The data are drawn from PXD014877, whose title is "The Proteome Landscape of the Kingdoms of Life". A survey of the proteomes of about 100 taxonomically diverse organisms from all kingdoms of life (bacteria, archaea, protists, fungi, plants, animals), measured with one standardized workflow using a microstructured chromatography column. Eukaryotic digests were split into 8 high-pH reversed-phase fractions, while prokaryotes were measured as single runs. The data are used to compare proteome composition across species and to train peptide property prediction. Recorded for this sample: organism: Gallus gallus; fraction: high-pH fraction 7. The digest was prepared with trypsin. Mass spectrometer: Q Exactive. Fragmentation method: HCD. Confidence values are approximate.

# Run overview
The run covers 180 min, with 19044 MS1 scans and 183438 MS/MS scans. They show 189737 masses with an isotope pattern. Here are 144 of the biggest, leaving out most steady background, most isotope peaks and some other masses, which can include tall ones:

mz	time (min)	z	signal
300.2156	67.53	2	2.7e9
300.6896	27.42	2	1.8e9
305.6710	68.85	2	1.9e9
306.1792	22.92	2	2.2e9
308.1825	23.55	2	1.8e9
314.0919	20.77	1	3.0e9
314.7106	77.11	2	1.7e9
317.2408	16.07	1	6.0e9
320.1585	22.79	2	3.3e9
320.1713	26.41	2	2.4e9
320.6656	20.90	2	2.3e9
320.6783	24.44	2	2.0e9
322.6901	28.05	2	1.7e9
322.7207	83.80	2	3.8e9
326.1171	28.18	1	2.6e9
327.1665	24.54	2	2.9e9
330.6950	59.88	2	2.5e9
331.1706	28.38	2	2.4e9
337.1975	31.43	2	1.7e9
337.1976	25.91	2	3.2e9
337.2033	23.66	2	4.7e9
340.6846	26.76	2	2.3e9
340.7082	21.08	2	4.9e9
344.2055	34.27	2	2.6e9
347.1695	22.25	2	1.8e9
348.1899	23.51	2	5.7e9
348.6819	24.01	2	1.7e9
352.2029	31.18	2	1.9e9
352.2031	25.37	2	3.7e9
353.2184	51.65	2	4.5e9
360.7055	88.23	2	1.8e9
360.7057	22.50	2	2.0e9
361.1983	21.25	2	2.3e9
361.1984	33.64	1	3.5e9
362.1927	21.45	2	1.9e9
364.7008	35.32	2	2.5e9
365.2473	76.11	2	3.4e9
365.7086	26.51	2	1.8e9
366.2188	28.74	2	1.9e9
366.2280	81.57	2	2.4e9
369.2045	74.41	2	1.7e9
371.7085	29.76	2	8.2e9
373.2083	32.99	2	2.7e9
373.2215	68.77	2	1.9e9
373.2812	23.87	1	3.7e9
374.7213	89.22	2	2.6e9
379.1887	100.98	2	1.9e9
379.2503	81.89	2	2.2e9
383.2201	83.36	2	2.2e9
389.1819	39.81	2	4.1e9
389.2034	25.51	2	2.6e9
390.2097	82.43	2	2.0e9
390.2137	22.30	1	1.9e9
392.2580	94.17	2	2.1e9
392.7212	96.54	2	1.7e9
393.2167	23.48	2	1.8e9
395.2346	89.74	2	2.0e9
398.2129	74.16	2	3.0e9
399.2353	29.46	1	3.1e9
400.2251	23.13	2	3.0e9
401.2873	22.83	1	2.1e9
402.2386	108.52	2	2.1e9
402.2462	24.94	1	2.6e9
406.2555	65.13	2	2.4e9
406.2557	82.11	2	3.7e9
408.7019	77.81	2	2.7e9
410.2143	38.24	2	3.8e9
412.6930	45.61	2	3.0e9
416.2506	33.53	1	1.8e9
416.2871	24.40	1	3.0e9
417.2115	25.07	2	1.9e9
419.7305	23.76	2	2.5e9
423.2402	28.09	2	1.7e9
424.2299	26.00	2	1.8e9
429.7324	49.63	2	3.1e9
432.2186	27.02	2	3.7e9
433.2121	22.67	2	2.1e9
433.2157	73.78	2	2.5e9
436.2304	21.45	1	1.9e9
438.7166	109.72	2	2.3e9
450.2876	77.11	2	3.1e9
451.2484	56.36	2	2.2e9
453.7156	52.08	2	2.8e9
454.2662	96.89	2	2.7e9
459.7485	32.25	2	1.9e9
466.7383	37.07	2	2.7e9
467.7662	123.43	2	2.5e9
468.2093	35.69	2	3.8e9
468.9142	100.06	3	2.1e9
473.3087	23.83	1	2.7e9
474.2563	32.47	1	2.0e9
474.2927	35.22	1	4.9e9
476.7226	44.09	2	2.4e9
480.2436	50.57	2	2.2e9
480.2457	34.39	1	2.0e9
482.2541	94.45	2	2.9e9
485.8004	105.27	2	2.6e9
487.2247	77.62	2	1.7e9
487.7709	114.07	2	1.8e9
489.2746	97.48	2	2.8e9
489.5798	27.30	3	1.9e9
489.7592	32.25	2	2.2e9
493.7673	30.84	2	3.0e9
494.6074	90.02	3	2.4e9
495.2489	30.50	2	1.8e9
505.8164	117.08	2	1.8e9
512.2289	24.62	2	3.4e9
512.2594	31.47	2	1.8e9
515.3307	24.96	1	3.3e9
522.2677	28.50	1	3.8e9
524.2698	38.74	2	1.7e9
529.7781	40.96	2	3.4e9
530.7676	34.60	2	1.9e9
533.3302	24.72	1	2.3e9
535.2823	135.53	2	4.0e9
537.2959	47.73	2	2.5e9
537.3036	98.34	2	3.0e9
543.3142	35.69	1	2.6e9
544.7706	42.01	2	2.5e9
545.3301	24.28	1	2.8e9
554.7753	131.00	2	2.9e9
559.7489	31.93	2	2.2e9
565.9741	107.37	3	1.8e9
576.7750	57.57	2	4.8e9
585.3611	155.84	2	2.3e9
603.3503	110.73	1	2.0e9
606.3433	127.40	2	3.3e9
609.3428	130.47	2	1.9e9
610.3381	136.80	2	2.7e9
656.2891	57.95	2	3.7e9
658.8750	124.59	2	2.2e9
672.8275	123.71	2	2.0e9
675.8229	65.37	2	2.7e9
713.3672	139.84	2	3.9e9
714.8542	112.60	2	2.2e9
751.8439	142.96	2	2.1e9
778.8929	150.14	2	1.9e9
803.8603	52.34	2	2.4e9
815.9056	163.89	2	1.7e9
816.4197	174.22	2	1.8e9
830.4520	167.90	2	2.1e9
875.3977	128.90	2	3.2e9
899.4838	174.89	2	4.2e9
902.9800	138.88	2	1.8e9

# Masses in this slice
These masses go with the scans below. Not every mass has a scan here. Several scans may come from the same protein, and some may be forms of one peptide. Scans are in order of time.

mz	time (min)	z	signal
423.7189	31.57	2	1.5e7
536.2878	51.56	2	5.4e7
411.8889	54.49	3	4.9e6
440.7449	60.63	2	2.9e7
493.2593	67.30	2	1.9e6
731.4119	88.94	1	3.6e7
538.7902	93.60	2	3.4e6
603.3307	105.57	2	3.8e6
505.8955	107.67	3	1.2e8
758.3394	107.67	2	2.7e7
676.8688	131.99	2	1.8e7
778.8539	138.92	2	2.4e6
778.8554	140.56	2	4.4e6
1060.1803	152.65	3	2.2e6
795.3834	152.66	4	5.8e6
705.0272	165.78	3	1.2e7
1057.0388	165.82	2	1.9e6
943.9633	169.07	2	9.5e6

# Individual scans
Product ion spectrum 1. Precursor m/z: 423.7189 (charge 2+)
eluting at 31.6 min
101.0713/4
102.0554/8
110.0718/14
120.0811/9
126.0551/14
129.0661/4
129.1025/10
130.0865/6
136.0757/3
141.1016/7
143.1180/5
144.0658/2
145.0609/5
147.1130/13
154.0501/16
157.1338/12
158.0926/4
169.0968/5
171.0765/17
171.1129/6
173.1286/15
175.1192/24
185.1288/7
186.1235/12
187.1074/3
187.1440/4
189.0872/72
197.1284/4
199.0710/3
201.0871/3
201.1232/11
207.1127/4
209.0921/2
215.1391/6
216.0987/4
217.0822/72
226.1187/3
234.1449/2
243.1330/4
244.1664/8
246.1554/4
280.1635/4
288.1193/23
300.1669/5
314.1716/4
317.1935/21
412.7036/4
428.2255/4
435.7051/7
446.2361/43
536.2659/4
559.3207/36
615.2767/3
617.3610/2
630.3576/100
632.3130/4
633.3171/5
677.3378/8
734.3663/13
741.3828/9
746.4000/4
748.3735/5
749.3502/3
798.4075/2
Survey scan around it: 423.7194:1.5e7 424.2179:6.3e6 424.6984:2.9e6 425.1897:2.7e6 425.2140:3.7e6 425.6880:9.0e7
Annotation:
175.1192,y1+
246.1554,y2+
317.1935,y3+
446.2361,y4+
559.3207,y5+
280.1635,y5++
630.3576,y6+
217.0822,b2+
288.1193,b3+
158.0926,y1-NH3+
300.1669,y3-NH3+
428.2255,y4-H2O+
741.3828,y7-H2O+
199.0710,b2-H2O+
189.0872,a2+
157.1338,internal AL-CO
185.1288,internal AL
201.0871,internal EA
215.1391,internal LE-CO
243.1330,internal LE
314.1716,internal EAL
102.0554,Imm-E
First choice: SEALEAAR
P(correct): 99%

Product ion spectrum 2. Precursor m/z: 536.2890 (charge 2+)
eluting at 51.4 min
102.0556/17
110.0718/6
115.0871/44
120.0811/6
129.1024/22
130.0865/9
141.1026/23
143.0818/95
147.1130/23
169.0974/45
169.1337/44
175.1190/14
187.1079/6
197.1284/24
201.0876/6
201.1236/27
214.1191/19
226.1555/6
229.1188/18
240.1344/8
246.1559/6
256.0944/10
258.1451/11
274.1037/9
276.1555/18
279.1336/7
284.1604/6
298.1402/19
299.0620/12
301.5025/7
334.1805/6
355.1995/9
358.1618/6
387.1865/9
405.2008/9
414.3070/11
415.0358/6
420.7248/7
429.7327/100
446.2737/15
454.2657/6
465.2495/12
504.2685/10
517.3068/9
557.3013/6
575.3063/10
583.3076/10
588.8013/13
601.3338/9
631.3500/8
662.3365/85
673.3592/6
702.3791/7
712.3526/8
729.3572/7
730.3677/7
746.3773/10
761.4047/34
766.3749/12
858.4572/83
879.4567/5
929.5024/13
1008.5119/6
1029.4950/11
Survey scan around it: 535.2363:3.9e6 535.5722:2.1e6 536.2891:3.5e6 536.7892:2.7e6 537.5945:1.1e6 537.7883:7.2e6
Annotation:
147.1130,y1+
276.1555,y2+
405.2008,y3+
504.2685,y4+
575.3063,y5+
662.3365,y6+
761.4047,y7+
858.4572,y8+
429.7327,y8++
929.5024,y9+
465.2495,y9++
143.0818,b2+
214.1191,b3+
129.1024,y1-H2O+
130.0865,y1-NH3+
258.1451,y2-H2O+
387.1865,y3-H2O+
420.7248,y8-H2O++
115.0871,a2+
141.1026,internal AP-CO
169.0974,internal AP
169.1337,internal PV-CO
187.1079,internal VS
197.1284,internal PV
201.1236,internal VE-CO
229.1188,internal VE
240.1344,internal AAP
284.1604,internal PVS
355.1995,internal APVS
358.1618,internal VEE
454.2657,internal PVSAV
583.3076,internal PVSAVE
102.0556,Imm-E
First choice: AAAPVSAVEEK
P(correct): 99%

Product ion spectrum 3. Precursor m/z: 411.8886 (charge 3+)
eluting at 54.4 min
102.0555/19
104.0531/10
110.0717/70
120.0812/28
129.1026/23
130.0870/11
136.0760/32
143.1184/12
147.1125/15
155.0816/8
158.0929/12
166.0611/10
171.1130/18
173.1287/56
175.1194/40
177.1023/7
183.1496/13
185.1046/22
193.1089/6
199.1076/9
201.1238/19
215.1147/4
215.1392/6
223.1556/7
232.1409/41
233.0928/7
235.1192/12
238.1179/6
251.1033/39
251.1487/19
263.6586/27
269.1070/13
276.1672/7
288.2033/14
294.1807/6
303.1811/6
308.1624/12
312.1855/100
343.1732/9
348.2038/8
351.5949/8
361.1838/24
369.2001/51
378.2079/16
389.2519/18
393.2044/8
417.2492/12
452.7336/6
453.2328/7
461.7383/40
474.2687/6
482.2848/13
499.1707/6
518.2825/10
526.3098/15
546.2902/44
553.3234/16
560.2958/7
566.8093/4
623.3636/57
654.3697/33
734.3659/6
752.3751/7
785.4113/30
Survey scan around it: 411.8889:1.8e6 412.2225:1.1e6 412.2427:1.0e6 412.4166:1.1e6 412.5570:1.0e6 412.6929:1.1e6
Annotation:
175.1194,y1+
232.1409,y2+
369.2001,y3+
185.1046,y3++
482.2848,y4+
553.3234,y5+
654.3697,y6+
785.4113,y7+
393.2044,y7++
461.7383,y8++
308.1624,y8+++
518.2825,y9++
566.8093,y10++
378.2079,y10+++
199.1076,b2+
752.3751,b7+
158.0929,y1-NH3+
215.1147,y2-NH3+
452.7336,y8-H2O++
294.1807,b3-H2O+
734.3659,b7-H2O+
171.1130,a2+
348.2038,internal PLH
104.0531,Imm-M
110.0717,Imm-H
First choice: TPLHMTALHGR
P(correct): 50%
Not ruled out: TPLHMTAIHGR - 50%
These differ only by I and L, which have the same mass.

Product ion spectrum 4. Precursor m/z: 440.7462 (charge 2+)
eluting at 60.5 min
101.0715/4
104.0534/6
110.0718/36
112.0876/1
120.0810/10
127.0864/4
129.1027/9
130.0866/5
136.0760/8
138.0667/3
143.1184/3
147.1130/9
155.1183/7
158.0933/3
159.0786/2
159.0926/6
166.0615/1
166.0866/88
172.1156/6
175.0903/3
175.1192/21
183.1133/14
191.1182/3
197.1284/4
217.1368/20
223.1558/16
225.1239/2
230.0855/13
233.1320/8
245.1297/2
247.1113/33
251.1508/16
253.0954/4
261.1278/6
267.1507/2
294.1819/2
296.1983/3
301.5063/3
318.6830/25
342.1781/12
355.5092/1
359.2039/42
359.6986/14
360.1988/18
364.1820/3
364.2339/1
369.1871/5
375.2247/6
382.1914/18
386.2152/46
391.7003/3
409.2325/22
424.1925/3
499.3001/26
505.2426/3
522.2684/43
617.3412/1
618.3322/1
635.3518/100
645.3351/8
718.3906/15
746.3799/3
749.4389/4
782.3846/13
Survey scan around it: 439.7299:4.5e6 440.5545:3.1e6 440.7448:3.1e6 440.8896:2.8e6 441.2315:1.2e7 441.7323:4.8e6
Annotation:
175.1192,y1+
386.2152,y3+
499.3001,y4+
318.6830,y5++
749.4389,y6+
375.2247,y6++
245.1297,b2+
382.1914,b3+
158.0933,y1-NH3+
369.1871,y3-NH3+
364.1820,b3-H2O+
217.1368,a2+
364.2339,internal LHI
104.0534,Imm-M
110.0718,Imm-H
112.0876,Imm-R-NH3
First choice: MLHIPNR
P(correct): 98%

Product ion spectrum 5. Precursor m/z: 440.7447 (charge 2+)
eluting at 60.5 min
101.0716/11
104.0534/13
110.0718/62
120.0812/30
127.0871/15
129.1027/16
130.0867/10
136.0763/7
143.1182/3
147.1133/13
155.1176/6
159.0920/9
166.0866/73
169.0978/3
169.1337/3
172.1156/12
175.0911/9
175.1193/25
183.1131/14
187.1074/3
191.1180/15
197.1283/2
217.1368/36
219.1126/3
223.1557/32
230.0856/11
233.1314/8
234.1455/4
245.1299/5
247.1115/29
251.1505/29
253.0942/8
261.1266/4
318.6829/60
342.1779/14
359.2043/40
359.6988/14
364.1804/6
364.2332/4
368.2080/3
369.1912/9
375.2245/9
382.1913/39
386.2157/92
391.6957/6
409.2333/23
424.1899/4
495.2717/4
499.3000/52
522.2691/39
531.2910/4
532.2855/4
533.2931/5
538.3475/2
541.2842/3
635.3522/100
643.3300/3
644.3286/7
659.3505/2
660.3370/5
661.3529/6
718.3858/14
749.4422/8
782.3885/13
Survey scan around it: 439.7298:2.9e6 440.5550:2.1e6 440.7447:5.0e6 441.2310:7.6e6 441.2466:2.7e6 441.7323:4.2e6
The same precursor as scan 4 and at about the same time. The peaks in common include that scan's b2+, b3+, y1+, y3+, y4+, y5++, y6+ and y6++.
Annotation:
175.1193,y1+
386.2157,y3+
499.3000,y4+
318.6829,y5++
749.4422,y6+
375.2245,y6++
245.1299,b2+
382.1913,b3+
495.2717,b4+
369.1912,y3-NH3+
364.1804,b3-H2O+
217.1368,a2+
364.2332,internal LHI
104.0534,Imm-M
110.0718,Imm-H
First choice: MLHIPNR
P(correct): 95%

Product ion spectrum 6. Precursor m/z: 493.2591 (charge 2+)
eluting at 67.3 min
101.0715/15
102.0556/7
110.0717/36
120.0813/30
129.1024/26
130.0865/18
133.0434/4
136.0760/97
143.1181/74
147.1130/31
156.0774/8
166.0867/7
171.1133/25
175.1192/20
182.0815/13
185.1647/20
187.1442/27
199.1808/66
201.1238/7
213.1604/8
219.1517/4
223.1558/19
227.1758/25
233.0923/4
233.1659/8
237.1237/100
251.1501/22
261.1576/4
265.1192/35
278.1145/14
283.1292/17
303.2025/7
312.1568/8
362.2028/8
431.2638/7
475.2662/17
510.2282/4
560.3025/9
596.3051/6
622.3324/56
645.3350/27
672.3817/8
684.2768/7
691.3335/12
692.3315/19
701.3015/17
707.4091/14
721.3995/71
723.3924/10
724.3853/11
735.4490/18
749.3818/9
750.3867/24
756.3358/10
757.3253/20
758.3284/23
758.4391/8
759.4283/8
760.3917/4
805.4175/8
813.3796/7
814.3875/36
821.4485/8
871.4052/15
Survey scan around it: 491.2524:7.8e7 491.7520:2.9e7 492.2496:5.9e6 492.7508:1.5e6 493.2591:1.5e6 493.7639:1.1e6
Annotation:
175.1192,y1+
475.2662,y4+
622.3324,y5+
721.3995,y6+
265.1192,b2+
237.1237,a2+
101.0715,Imm-Q
120.0813,Imm-F
136.0760,Imm-Y
First choice: TYVFQTAR
P(correct): 70%

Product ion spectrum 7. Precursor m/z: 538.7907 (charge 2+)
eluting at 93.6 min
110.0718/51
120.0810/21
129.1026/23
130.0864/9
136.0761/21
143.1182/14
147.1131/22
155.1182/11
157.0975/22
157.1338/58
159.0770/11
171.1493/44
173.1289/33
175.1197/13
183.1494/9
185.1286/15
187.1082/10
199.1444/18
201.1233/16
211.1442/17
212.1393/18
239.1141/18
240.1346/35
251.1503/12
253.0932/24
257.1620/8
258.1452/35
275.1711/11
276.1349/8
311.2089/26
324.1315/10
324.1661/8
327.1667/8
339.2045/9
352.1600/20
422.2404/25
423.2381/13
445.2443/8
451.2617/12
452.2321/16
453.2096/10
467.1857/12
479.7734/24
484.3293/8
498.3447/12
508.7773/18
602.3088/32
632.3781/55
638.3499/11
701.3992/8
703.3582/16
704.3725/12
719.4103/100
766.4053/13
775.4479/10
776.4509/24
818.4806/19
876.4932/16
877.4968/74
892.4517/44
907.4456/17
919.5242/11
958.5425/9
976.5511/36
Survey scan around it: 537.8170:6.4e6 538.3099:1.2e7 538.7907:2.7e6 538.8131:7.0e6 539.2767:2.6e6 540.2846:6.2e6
Annotation:
147.1131,y1+
704.3725,y6+
892.4517,y8+
185.1286,b2+
129.1026,y1-H2O+
130.0864,y1-NH3+
157.1338,a2+
First choice: AISTGNWSLK
P(correct): 45%

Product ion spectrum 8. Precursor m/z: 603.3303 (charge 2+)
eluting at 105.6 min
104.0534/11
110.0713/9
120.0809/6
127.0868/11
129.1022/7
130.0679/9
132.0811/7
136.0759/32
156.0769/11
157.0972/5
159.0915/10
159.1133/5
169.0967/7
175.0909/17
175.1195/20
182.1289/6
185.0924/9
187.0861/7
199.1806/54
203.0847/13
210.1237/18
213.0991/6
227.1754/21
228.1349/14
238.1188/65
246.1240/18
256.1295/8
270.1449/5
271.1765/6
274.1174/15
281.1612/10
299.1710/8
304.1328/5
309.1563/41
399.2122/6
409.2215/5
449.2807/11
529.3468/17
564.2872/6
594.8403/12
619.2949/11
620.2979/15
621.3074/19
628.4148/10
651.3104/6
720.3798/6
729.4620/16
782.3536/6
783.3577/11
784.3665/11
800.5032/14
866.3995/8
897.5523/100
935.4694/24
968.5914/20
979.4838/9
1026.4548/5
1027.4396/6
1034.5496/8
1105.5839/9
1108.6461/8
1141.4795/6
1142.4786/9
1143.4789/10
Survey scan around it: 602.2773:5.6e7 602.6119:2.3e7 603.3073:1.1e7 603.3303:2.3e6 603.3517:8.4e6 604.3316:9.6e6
Annotation:
651.3104,y6+
866.3995,y8+
979.4838,y9+
227.1754,b2+
129.1022,y1-H2O+
199.1806,a2+
120.0809,Imm-F
First choice: LLLNTGADFNK
P(correct): 60%
Not ruled out: ILLTADEQFR - 5%
Another sequence also explains some of the peaks.

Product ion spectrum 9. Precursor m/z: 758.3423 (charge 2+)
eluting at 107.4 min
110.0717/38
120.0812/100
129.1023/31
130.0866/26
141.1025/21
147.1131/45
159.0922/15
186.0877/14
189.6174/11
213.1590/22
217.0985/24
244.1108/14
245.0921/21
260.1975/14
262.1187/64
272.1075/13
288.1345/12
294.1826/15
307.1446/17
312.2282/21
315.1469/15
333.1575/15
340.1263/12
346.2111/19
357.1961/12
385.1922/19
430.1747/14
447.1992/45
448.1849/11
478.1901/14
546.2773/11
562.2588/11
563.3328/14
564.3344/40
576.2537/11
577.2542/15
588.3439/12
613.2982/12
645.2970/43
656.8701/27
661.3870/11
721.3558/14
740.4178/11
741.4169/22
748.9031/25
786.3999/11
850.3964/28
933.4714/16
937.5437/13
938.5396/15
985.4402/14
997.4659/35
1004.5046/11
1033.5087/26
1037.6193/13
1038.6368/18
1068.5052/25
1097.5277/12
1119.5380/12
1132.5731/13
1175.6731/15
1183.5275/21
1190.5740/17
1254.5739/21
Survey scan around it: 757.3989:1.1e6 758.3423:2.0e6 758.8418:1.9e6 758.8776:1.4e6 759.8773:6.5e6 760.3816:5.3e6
Annotation:
147.1131,y1+
346.2111,y3+
721.3558,y6+
850.3964,y7+
997.4659,y8+
1068.5052,y9+
1183.5275,y10+
1254.5739,y11+
262.1187,b2+
333.1575,b3+
448.1849,b4+
129.1023,y1-H2O+
130.0866,y1-NH3+
786.3999,y7-CH4SO+
933.4714,y8-CH4SO+
1004.5046,y9-CH4SO+
1119.5380,y10-CH4SO+
1190.5740,y11-CH4SO+
244.1108,b2-H2O+
245.0921,b2-NH3+
315.1469,b3-H2O+
430.1747,b4-H2O+
120.0812,Imm-F
First choice: FNADAFEEM(+15.99)VAQK
P(correct): 99%

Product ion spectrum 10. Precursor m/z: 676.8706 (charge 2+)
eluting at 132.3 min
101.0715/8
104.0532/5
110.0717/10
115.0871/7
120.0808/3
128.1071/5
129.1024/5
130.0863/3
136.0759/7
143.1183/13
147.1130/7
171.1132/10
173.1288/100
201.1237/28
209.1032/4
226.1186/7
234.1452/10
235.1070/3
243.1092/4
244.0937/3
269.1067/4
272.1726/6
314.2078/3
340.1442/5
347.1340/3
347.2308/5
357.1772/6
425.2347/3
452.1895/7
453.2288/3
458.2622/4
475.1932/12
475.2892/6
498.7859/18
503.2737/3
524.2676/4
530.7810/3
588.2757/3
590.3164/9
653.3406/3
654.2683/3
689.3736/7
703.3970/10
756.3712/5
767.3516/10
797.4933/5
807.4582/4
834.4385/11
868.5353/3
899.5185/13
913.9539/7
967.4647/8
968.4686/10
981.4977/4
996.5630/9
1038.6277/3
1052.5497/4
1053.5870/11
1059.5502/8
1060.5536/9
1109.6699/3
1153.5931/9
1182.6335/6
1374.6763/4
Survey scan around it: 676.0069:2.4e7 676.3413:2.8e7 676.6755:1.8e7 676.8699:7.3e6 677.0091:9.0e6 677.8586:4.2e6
Annotation:
503.2737,y4+
689.3736,y6+
899.5185,y8+
996.5630,y9+
498.7859,y9++
1053.5870,y10+
1182.6335,y11+
171.1132,b2+
357.1772,b4+
143.1183,a2+
First choice: AVEGPPLSVAWAR
P(correct): 99%

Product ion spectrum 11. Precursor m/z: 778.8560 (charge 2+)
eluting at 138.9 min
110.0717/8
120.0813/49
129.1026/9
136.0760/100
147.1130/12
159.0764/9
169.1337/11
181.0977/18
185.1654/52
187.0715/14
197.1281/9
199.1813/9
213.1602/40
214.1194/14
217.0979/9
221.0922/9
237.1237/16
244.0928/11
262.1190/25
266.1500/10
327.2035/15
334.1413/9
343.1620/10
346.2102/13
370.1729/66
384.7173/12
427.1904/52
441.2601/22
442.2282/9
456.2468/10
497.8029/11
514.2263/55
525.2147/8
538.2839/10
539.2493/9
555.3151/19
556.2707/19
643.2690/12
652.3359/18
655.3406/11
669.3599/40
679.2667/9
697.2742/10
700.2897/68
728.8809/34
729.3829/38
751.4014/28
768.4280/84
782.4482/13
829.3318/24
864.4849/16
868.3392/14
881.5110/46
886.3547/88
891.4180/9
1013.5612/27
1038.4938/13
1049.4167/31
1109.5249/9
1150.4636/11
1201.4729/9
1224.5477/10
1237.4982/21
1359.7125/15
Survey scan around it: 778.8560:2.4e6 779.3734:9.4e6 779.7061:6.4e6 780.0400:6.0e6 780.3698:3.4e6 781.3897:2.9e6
Annotation:
147.1130,y1+
346.2102,y3+
891.4180,y7+
1038.4938,y8+
1109.5249,y9+
1224.5477,y10+
262.1190,b2+
129.1026,y1-H2O+
120.0813,Imm-F
First choice: FNADAFE(+57.02)EMVAQK
P(correct): 15%
Not ruled out: FNADAFEE(+57.02)MVAQK - 15%; FNADAFEEM(+57.02)VAQK - 10%
The doubt is over which residue is modified.

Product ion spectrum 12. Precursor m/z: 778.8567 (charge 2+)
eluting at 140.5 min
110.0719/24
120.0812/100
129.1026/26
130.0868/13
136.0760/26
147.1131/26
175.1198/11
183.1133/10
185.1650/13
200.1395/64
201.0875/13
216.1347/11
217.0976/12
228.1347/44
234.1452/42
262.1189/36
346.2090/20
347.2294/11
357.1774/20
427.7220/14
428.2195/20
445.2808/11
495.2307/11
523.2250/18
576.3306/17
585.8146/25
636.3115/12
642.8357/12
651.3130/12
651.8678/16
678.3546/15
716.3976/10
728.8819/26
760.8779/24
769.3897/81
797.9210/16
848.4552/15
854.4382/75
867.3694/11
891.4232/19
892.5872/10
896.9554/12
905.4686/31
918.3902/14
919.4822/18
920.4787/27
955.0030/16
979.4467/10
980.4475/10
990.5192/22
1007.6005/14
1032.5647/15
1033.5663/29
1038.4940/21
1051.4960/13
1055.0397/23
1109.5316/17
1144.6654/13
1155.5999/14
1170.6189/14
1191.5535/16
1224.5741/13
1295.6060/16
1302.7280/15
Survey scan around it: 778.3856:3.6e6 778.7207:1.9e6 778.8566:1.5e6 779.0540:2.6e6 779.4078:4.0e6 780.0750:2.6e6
Annotation:
147.1131,y1+
346.2090,y3+
445.2808,y4+
891.4232,y7+
1038.4940,y8+
1109.5316,y9+
1295.6060,y11+
262.1189,b2+
129.1026,y1-H2O+
130.0868,y1-NH3+
120.0812,Imm-F
First choice: FNADAFE(+57.02)EMVAQK
P(correct): 30%
Not ruled out: FNADAFEE(+57.02)MVAQK - 30%; FNADAFEEM(+57.02)VAQK - 10%
The doubt is over which residue is modified.

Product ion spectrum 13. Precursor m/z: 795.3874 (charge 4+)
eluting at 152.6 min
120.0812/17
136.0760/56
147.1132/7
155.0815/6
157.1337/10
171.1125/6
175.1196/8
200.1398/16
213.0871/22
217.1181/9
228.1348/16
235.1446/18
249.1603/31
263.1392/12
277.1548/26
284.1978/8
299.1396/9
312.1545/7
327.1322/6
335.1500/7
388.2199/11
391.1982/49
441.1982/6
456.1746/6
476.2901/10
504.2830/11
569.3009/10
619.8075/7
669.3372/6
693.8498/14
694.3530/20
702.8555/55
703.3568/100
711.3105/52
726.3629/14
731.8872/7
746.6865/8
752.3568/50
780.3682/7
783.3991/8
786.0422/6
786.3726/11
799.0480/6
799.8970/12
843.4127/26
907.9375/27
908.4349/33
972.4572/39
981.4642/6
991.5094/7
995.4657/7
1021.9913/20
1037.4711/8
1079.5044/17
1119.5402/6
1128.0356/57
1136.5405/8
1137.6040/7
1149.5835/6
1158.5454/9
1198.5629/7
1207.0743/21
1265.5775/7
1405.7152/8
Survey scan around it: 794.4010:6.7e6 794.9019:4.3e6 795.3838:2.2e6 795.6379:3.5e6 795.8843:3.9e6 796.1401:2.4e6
Annotation:
175.1196,y1+
335.1500,y2+
981.4642,y8+
619.8075,y10++
669.3372,y11++
726.3629,y12++
799.8970,y13++
843.4127,y14++
907.9375,y15++
972.4572,y16++
1021.9913,y17++
1079.5044,y18++
1128.0356,y19++
752.3568,y19+++
786.0422,y20+++
1207.0743,y21++
277.1548,b2+
391.1982,b3+
504.2830,b4+
1198.5629,y21-NH3++
1119.5402,b10-NH3+
249.1603,a2+
476.2901,a4+
200.1398,internal LN-CO
213.0871,internal PD
228.1348,internal LN
235.1446,internal YV-CO
263.1392,internal YV
312.1545,internal PDV
441.1982,internal PDVE
120.0812,Imm-F
136.0760,Imm-Y
786.3726,y20+++ iso1
908.4349,y15++ iso1
First choice: YLNIYVGTPDVEESFNVTRPVSPHEC(+57.02)R
P(correct): 99%

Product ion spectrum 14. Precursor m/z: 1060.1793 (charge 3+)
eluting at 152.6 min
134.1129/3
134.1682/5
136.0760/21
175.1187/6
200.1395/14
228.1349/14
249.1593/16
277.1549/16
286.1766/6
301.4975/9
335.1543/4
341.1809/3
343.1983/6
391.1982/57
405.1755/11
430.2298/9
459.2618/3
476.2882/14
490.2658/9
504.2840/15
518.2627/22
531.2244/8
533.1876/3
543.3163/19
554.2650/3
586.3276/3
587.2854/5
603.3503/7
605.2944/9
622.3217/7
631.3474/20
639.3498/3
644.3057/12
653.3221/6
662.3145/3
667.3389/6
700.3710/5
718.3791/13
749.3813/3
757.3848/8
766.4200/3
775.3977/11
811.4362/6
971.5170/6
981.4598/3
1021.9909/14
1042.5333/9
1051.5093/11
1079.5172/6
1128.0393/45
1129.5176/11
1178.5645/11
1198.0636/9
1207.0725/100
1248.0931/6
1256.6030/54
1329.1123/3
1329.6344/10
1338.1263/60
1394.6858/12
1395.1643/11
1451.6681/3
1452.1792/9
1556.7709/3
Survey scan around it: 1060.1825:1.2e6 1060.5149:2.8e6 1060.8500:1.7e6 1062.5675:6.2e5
The same neutral mass as scan 13, in a different charge state and at about the same time. Recurring here: that scan's b4+, y1+, y2+, y8+, y17++, y18++, y19++ and y21++.
Annotation:
175.1187,y1+
335.1543,y2+
981.4598,y8+
1021.9909,y17++
1079.5172,y18++
1128.0393,y19++
1178.5645,y20++
1207.0725,y21++
1256.6030,y22++
1338.1263,y23++
1394.6858,y24++
1451.6681,y25++
277.1549,b2+
391.1982,b3+
504.2840,b4+
667.3389,b5+
766.4200,b6+
1198.0636,y21-H2O++
1248.0931,y22-NH3++
1329.1123,y23-H2O++
1329.6344,y23-NH3++
749.3813,b6-NH3+
249.1593,a2+
476.2882,a4+
639.3498,a5+
200.1395,internal LN-CO
228.1349,internal LN
490.2658,internal NIYV
136.0760,Imm-Y
1452.1792,y25++ iso1
First choice: YLNIYVGTPDVEESFNVTRPVSPHEC(+57.02)R
P(correct): 90%

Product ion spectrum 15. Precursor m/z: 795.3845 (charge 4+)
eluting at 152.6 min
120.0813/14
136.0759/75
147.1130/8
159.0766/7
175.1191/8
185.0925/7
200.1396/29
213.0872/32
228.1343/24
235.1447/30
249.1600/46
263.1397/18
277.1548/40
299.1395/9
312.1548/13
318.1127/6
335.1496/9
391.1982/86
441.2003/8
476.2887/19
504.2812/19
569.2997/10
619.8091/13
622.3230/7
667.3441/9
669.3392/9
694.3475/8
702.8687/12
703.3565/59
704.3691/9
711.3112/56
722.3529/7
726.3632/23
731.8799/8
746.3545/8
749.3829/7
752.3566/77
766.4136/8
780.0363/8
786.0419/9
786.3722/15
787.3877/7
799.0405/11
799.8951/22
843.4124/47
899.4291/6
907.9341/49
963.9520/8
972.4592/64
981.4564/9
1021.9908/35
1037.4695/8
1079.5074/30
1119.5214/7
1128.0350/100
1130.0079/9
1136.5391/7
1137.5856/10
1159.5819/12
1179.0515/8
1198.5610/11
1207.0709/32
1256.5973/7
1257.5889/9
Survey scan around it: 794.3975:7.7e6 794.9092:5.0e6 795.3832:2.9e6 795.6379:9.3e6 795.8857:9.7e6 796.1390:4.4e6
Same neutral mass as scan 14, in a different charge state and at about the same time. Recurring here: that scan's y1+, y2+, y8+, y17++, y18++, y19++, y21++ and y22++.
Annotation:
175.1191,y1+
335.1496,y2+
981.4564,y8+
619.8091,y10++
669.3392,y11++
726.3632,y12++
799.8951,y13++
843.4124,y14++
907.9341,y15++
972.4592,y16++
1021.9908,y17++
1079.5074,y18++
1128.0350,y19++
752.3566,y19+++
786.0419,y20+++
1207.0709,y21++
1256.5973,y22++
277.1548,b2+
391.1982,b3+
504.2812,b4+
667.3441,b5+
766.4136,b6+
899.4291,y15-NH3++
1198.5610,y21-NH3++
749.3829,b6-NH3+
249.1600,a2+
476.2887,a4+
159.0766,internal GT
185.0925,internal SP
200.1396,internal LN-CO
213.0872,internal PD
228.1343,internal LN
235.1447,internal YV-CO
263.1397,internal YV
312.1548,internal PDV
441.2003,internal PDVE
120.0813,Imm-F
136.0759,Imm-Y
786.3722,y20+++ iso1
First choice: YLNIYVGTPDVEESFNVTRPVSPHEC(+57.02)R
P(correct): 99%

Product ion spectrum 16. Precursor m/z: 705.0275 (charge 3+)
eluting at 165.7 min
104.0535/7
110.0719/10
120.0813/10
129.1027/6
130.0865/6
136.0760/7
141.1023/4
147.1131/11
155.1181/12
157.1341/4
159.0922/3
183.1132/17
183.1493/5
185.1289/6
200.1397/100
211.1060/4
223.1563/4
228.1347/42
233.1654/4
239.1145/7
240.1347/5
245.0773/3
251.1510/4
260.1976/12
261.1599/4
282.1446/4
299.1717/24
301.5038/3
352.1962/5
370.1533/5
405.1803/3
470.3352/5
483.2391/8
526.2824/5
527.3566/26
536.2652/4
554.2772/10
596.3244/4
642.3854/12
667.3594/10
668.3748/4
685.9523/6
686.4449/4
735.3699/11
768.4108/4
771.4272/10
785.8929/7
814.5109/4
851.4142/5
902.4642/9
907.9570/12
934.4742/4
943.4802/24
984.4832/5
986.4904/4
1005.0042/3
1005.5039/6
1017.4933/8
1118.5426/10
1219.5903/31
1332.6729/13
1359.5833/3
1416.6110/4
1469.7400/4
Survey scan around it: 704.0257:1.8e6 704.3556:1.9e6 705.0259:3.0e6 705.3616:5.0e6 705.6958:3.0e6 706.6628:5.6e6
Annotation:
147.1131,y1+
260.1976,y2+
470.3352,y4+
527.3566,y5+
642.3854,y6+
771.4272,y7+
902.4642,y8+
1017.4933,y9+
1118.5426,y10+
1219.5903,y11+
1332.6729,y12+
1469.7400,y13+
735.3699,y13++
785.8929,y14++
851.4142,y15++
907.9570,y16++
943.4802,y17++
228.1347,b2+
299.1717,b3+
129.1027,y1-H2O+
130.0865,y1-NH3+
934.4742,y17-H2O++
211.1060,b2-NH3+
282.1446,b3-NH3+
200.1397,a2+
157.1341,internal LA-CO
185.1289,internal LA
223.1563,internal HI-CO
239.1145,internal TH
245.0773,internal ED
251.1510,internal HI
352.1962,internal THI
370.1533,internal MTH
483.2391,internal LMTH
104.0535,Imm-M
110.0719,Imm-H
First choice: NLALMTHITTDMEDGPIIK
P(correct): 99%

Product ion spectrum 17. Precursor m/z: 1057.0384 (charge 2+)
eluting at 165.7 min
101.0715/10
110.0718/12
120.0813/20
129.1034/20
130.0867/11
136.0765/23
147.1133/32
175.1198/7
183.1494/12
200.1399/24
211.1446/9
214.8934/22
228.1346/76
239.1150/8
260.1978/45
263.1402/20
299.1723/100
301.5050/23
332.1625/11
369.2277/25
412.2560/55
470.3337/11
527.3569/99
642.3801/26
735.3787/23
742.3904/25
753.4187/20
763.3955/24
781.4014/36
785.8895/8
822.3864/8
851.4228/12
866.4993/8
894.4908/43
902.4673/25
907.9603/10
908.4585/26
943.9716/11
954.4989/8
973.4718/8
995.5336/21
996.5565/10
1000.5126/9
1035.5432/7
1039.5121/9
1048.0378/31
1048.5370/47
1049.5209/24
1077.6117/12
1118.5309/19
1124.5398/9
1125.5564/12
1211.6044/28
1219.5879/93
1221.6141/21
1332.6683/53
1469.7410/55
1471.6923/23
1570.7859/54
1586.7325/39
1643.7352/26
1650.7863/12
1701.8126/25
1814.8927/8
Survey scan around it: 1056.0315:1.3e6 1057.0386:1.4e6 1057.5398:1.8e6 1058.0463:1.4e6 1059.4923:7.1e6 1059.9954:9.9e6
Same neutral mass as scan 16, at another charge and at about the same time. The peaks in common include scan 16's y10+, y11+, y12+, y13+, y13++, y14++, y15++ and y16++.
Annotation:
147.1133,y1+
260.1978,y2+
470.3337,y4+
527.3569,y5+
642.3801,y6+
902.4673,y8+
1118.5309,y10+
1219.5879,y11+
1332.6683,y12+
1469.7410,y13+
735.3787,y13++
1570.7859,y14+
785.8895,y14++
1701.8126,y15+
851.4228,y15++
1814.8927,y16+
907.9603,y16++
228.1346,b2+
299.1723,b3+
412.2560,b4+
781.4014,b7+
894.4908,b8+
995.5336,b9+
1211.6044,b11+
1471.6923,b13+
1586.7325,b14+
1643.7352,b15+
822.3864,b15++
129.1034,y1-H2O+
130.0867,y1-NH3+
753.4187,y7-H2O+
763.3955,b7-H2O+
200.1399,a2+
1048.0378,precursor-H2O++
1048.5370,precursor-NH3++
183.1494,internal PI-CO
211.1446,internal PI
239.1150,internal TH
110.0718,Imm-H
First choice: NLALMTHITTDMEDGPIIK
P(correct): 99%

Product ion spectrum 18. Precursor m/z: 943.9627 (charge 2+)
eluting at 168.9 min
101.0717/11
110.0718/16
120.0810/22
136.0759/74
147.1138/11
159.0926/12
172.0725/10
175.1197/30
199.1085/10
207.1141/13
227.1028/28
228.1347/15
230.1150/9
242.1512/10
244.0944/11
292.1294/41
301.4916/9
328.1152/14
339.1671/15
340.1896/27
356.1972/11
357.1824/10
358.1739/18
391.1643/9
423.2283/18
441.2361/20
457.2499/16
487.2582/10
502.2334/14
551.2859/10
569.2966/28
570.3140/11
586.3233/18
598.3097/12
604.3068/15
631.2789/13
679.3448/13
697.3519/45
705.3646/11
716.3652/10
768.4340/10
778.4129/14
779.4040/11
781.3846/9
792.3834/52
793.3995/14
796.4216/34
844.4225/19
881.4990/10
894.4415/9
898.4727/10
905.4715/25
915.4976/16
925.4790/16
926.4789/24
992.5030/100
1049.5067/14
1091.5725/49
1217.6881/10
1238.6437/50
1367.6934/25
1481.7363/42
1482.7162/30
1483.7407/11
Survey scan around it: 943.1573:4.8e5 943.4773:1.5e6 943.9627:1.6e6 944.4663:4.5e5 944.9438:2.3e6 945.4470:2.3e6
Annotation:
175.1197,y1+
604.3068,y5+
705.3646,y6+
792.3834,y7+
905.4715,y8+
992.5030,y9+
1091.5725,y10+
1238.6437,y11+
1367.6934,y12+
1481.7363,y13+
292.1294,b3+
894.4415,b8+
502.2334,b5-NH3+
631.2789,b6-NH3+
101.0717,a2+
228.1347,internal IN
244.0944,internal NE
391.1643,internal NEF
120.0810,Imm-F
136.0759,Imm-Y
First choice: AGYINEFVSISTNLSDR selected as M+1
P(correct): 75%
Not ruled out: AGYIN(+0.98)EFVSISTNLSDR - 10%
A deamidated peptide is hard to tell from a heavier isotope of the unmodified one.

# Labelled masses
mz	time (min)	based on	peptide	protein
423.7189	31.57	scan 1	SEALEAAR	RPL10 (or a close relative)
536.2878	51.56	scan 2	AAAPVSAVEEK	POLR3B
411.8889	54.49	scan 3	TPLHMTALHGR (I or L uncertain)	ANKRD28
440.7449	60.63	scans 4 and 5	MLHIPNR	MRPL17
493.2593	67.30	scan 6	TYVFQTAR (uncertain)	Protein-serine O-palmitoleoyltransferase porcupine (Q0MRC6), if the peptide is right
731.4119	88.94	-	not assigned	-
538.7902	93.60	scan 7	AISTGNWSLK (only a guess)	POLR3B (or a close relative), if the peptide is right
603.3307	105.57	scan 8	LLLNTGADFNK (uncertain)	ANKRD28, if the peptide is right
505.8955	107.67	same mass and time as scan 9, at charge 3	FNADAFEEM(+15.99)VAQK	RPL10
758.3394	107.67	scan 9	FNADAFEEM(+15.99)VAQK	RPL10
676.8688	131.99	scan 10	AVEGPPLSVAWAR	Protein-serine O-palmitoleoyltransferase porcupine (Q0MRC6)
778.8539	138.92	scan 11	FNADAFE(+57.02)EMVAQK (only a guess)	RPL10, if the peptide is right
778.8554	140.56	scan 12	FNADAFE(+57.02)EMVAQK (only a guess)	RPL10, if the peptide is right
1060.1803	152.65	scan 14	YLNIYVGTPDVEESFNVTRPVSPHEC(+57.02)R	POLR3B
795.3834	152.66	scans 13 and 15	YLNIYVGTPDVEESFNVTRPVSPHEC(+57.02)R	POLR3B
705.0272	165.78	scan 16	NLALMTHITTDMEDGPIIK	POLR3B
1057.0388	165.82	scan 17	NLALMTHITTDMEDGPIIK	POLR3B
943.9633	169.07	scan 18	AGYINEFVSISTNLSDR selected as M+1 (uncertain)	POLR3B

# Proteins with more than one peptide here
- Scans 1 and 9: 2 peptides of Large ribosomal subunit protein uL16 (RPL10, Q08200). These scans cover residues 57-64 and 171-183 of its 210 residues. 1 of the peptides could also come from a close relative. Scans 11 and 12 may belong here too.
- Scans 2, 13, 14, 15, 16, 17 and 18: 4 peptides of DNA-directed RNA polymerase subunit beta (POLR3B, A0A3Q2UB09). These scans cover residues 16-26, 58-84, 475-493 and 545-561 of its 1113 residues. Scan 7 may belong here too.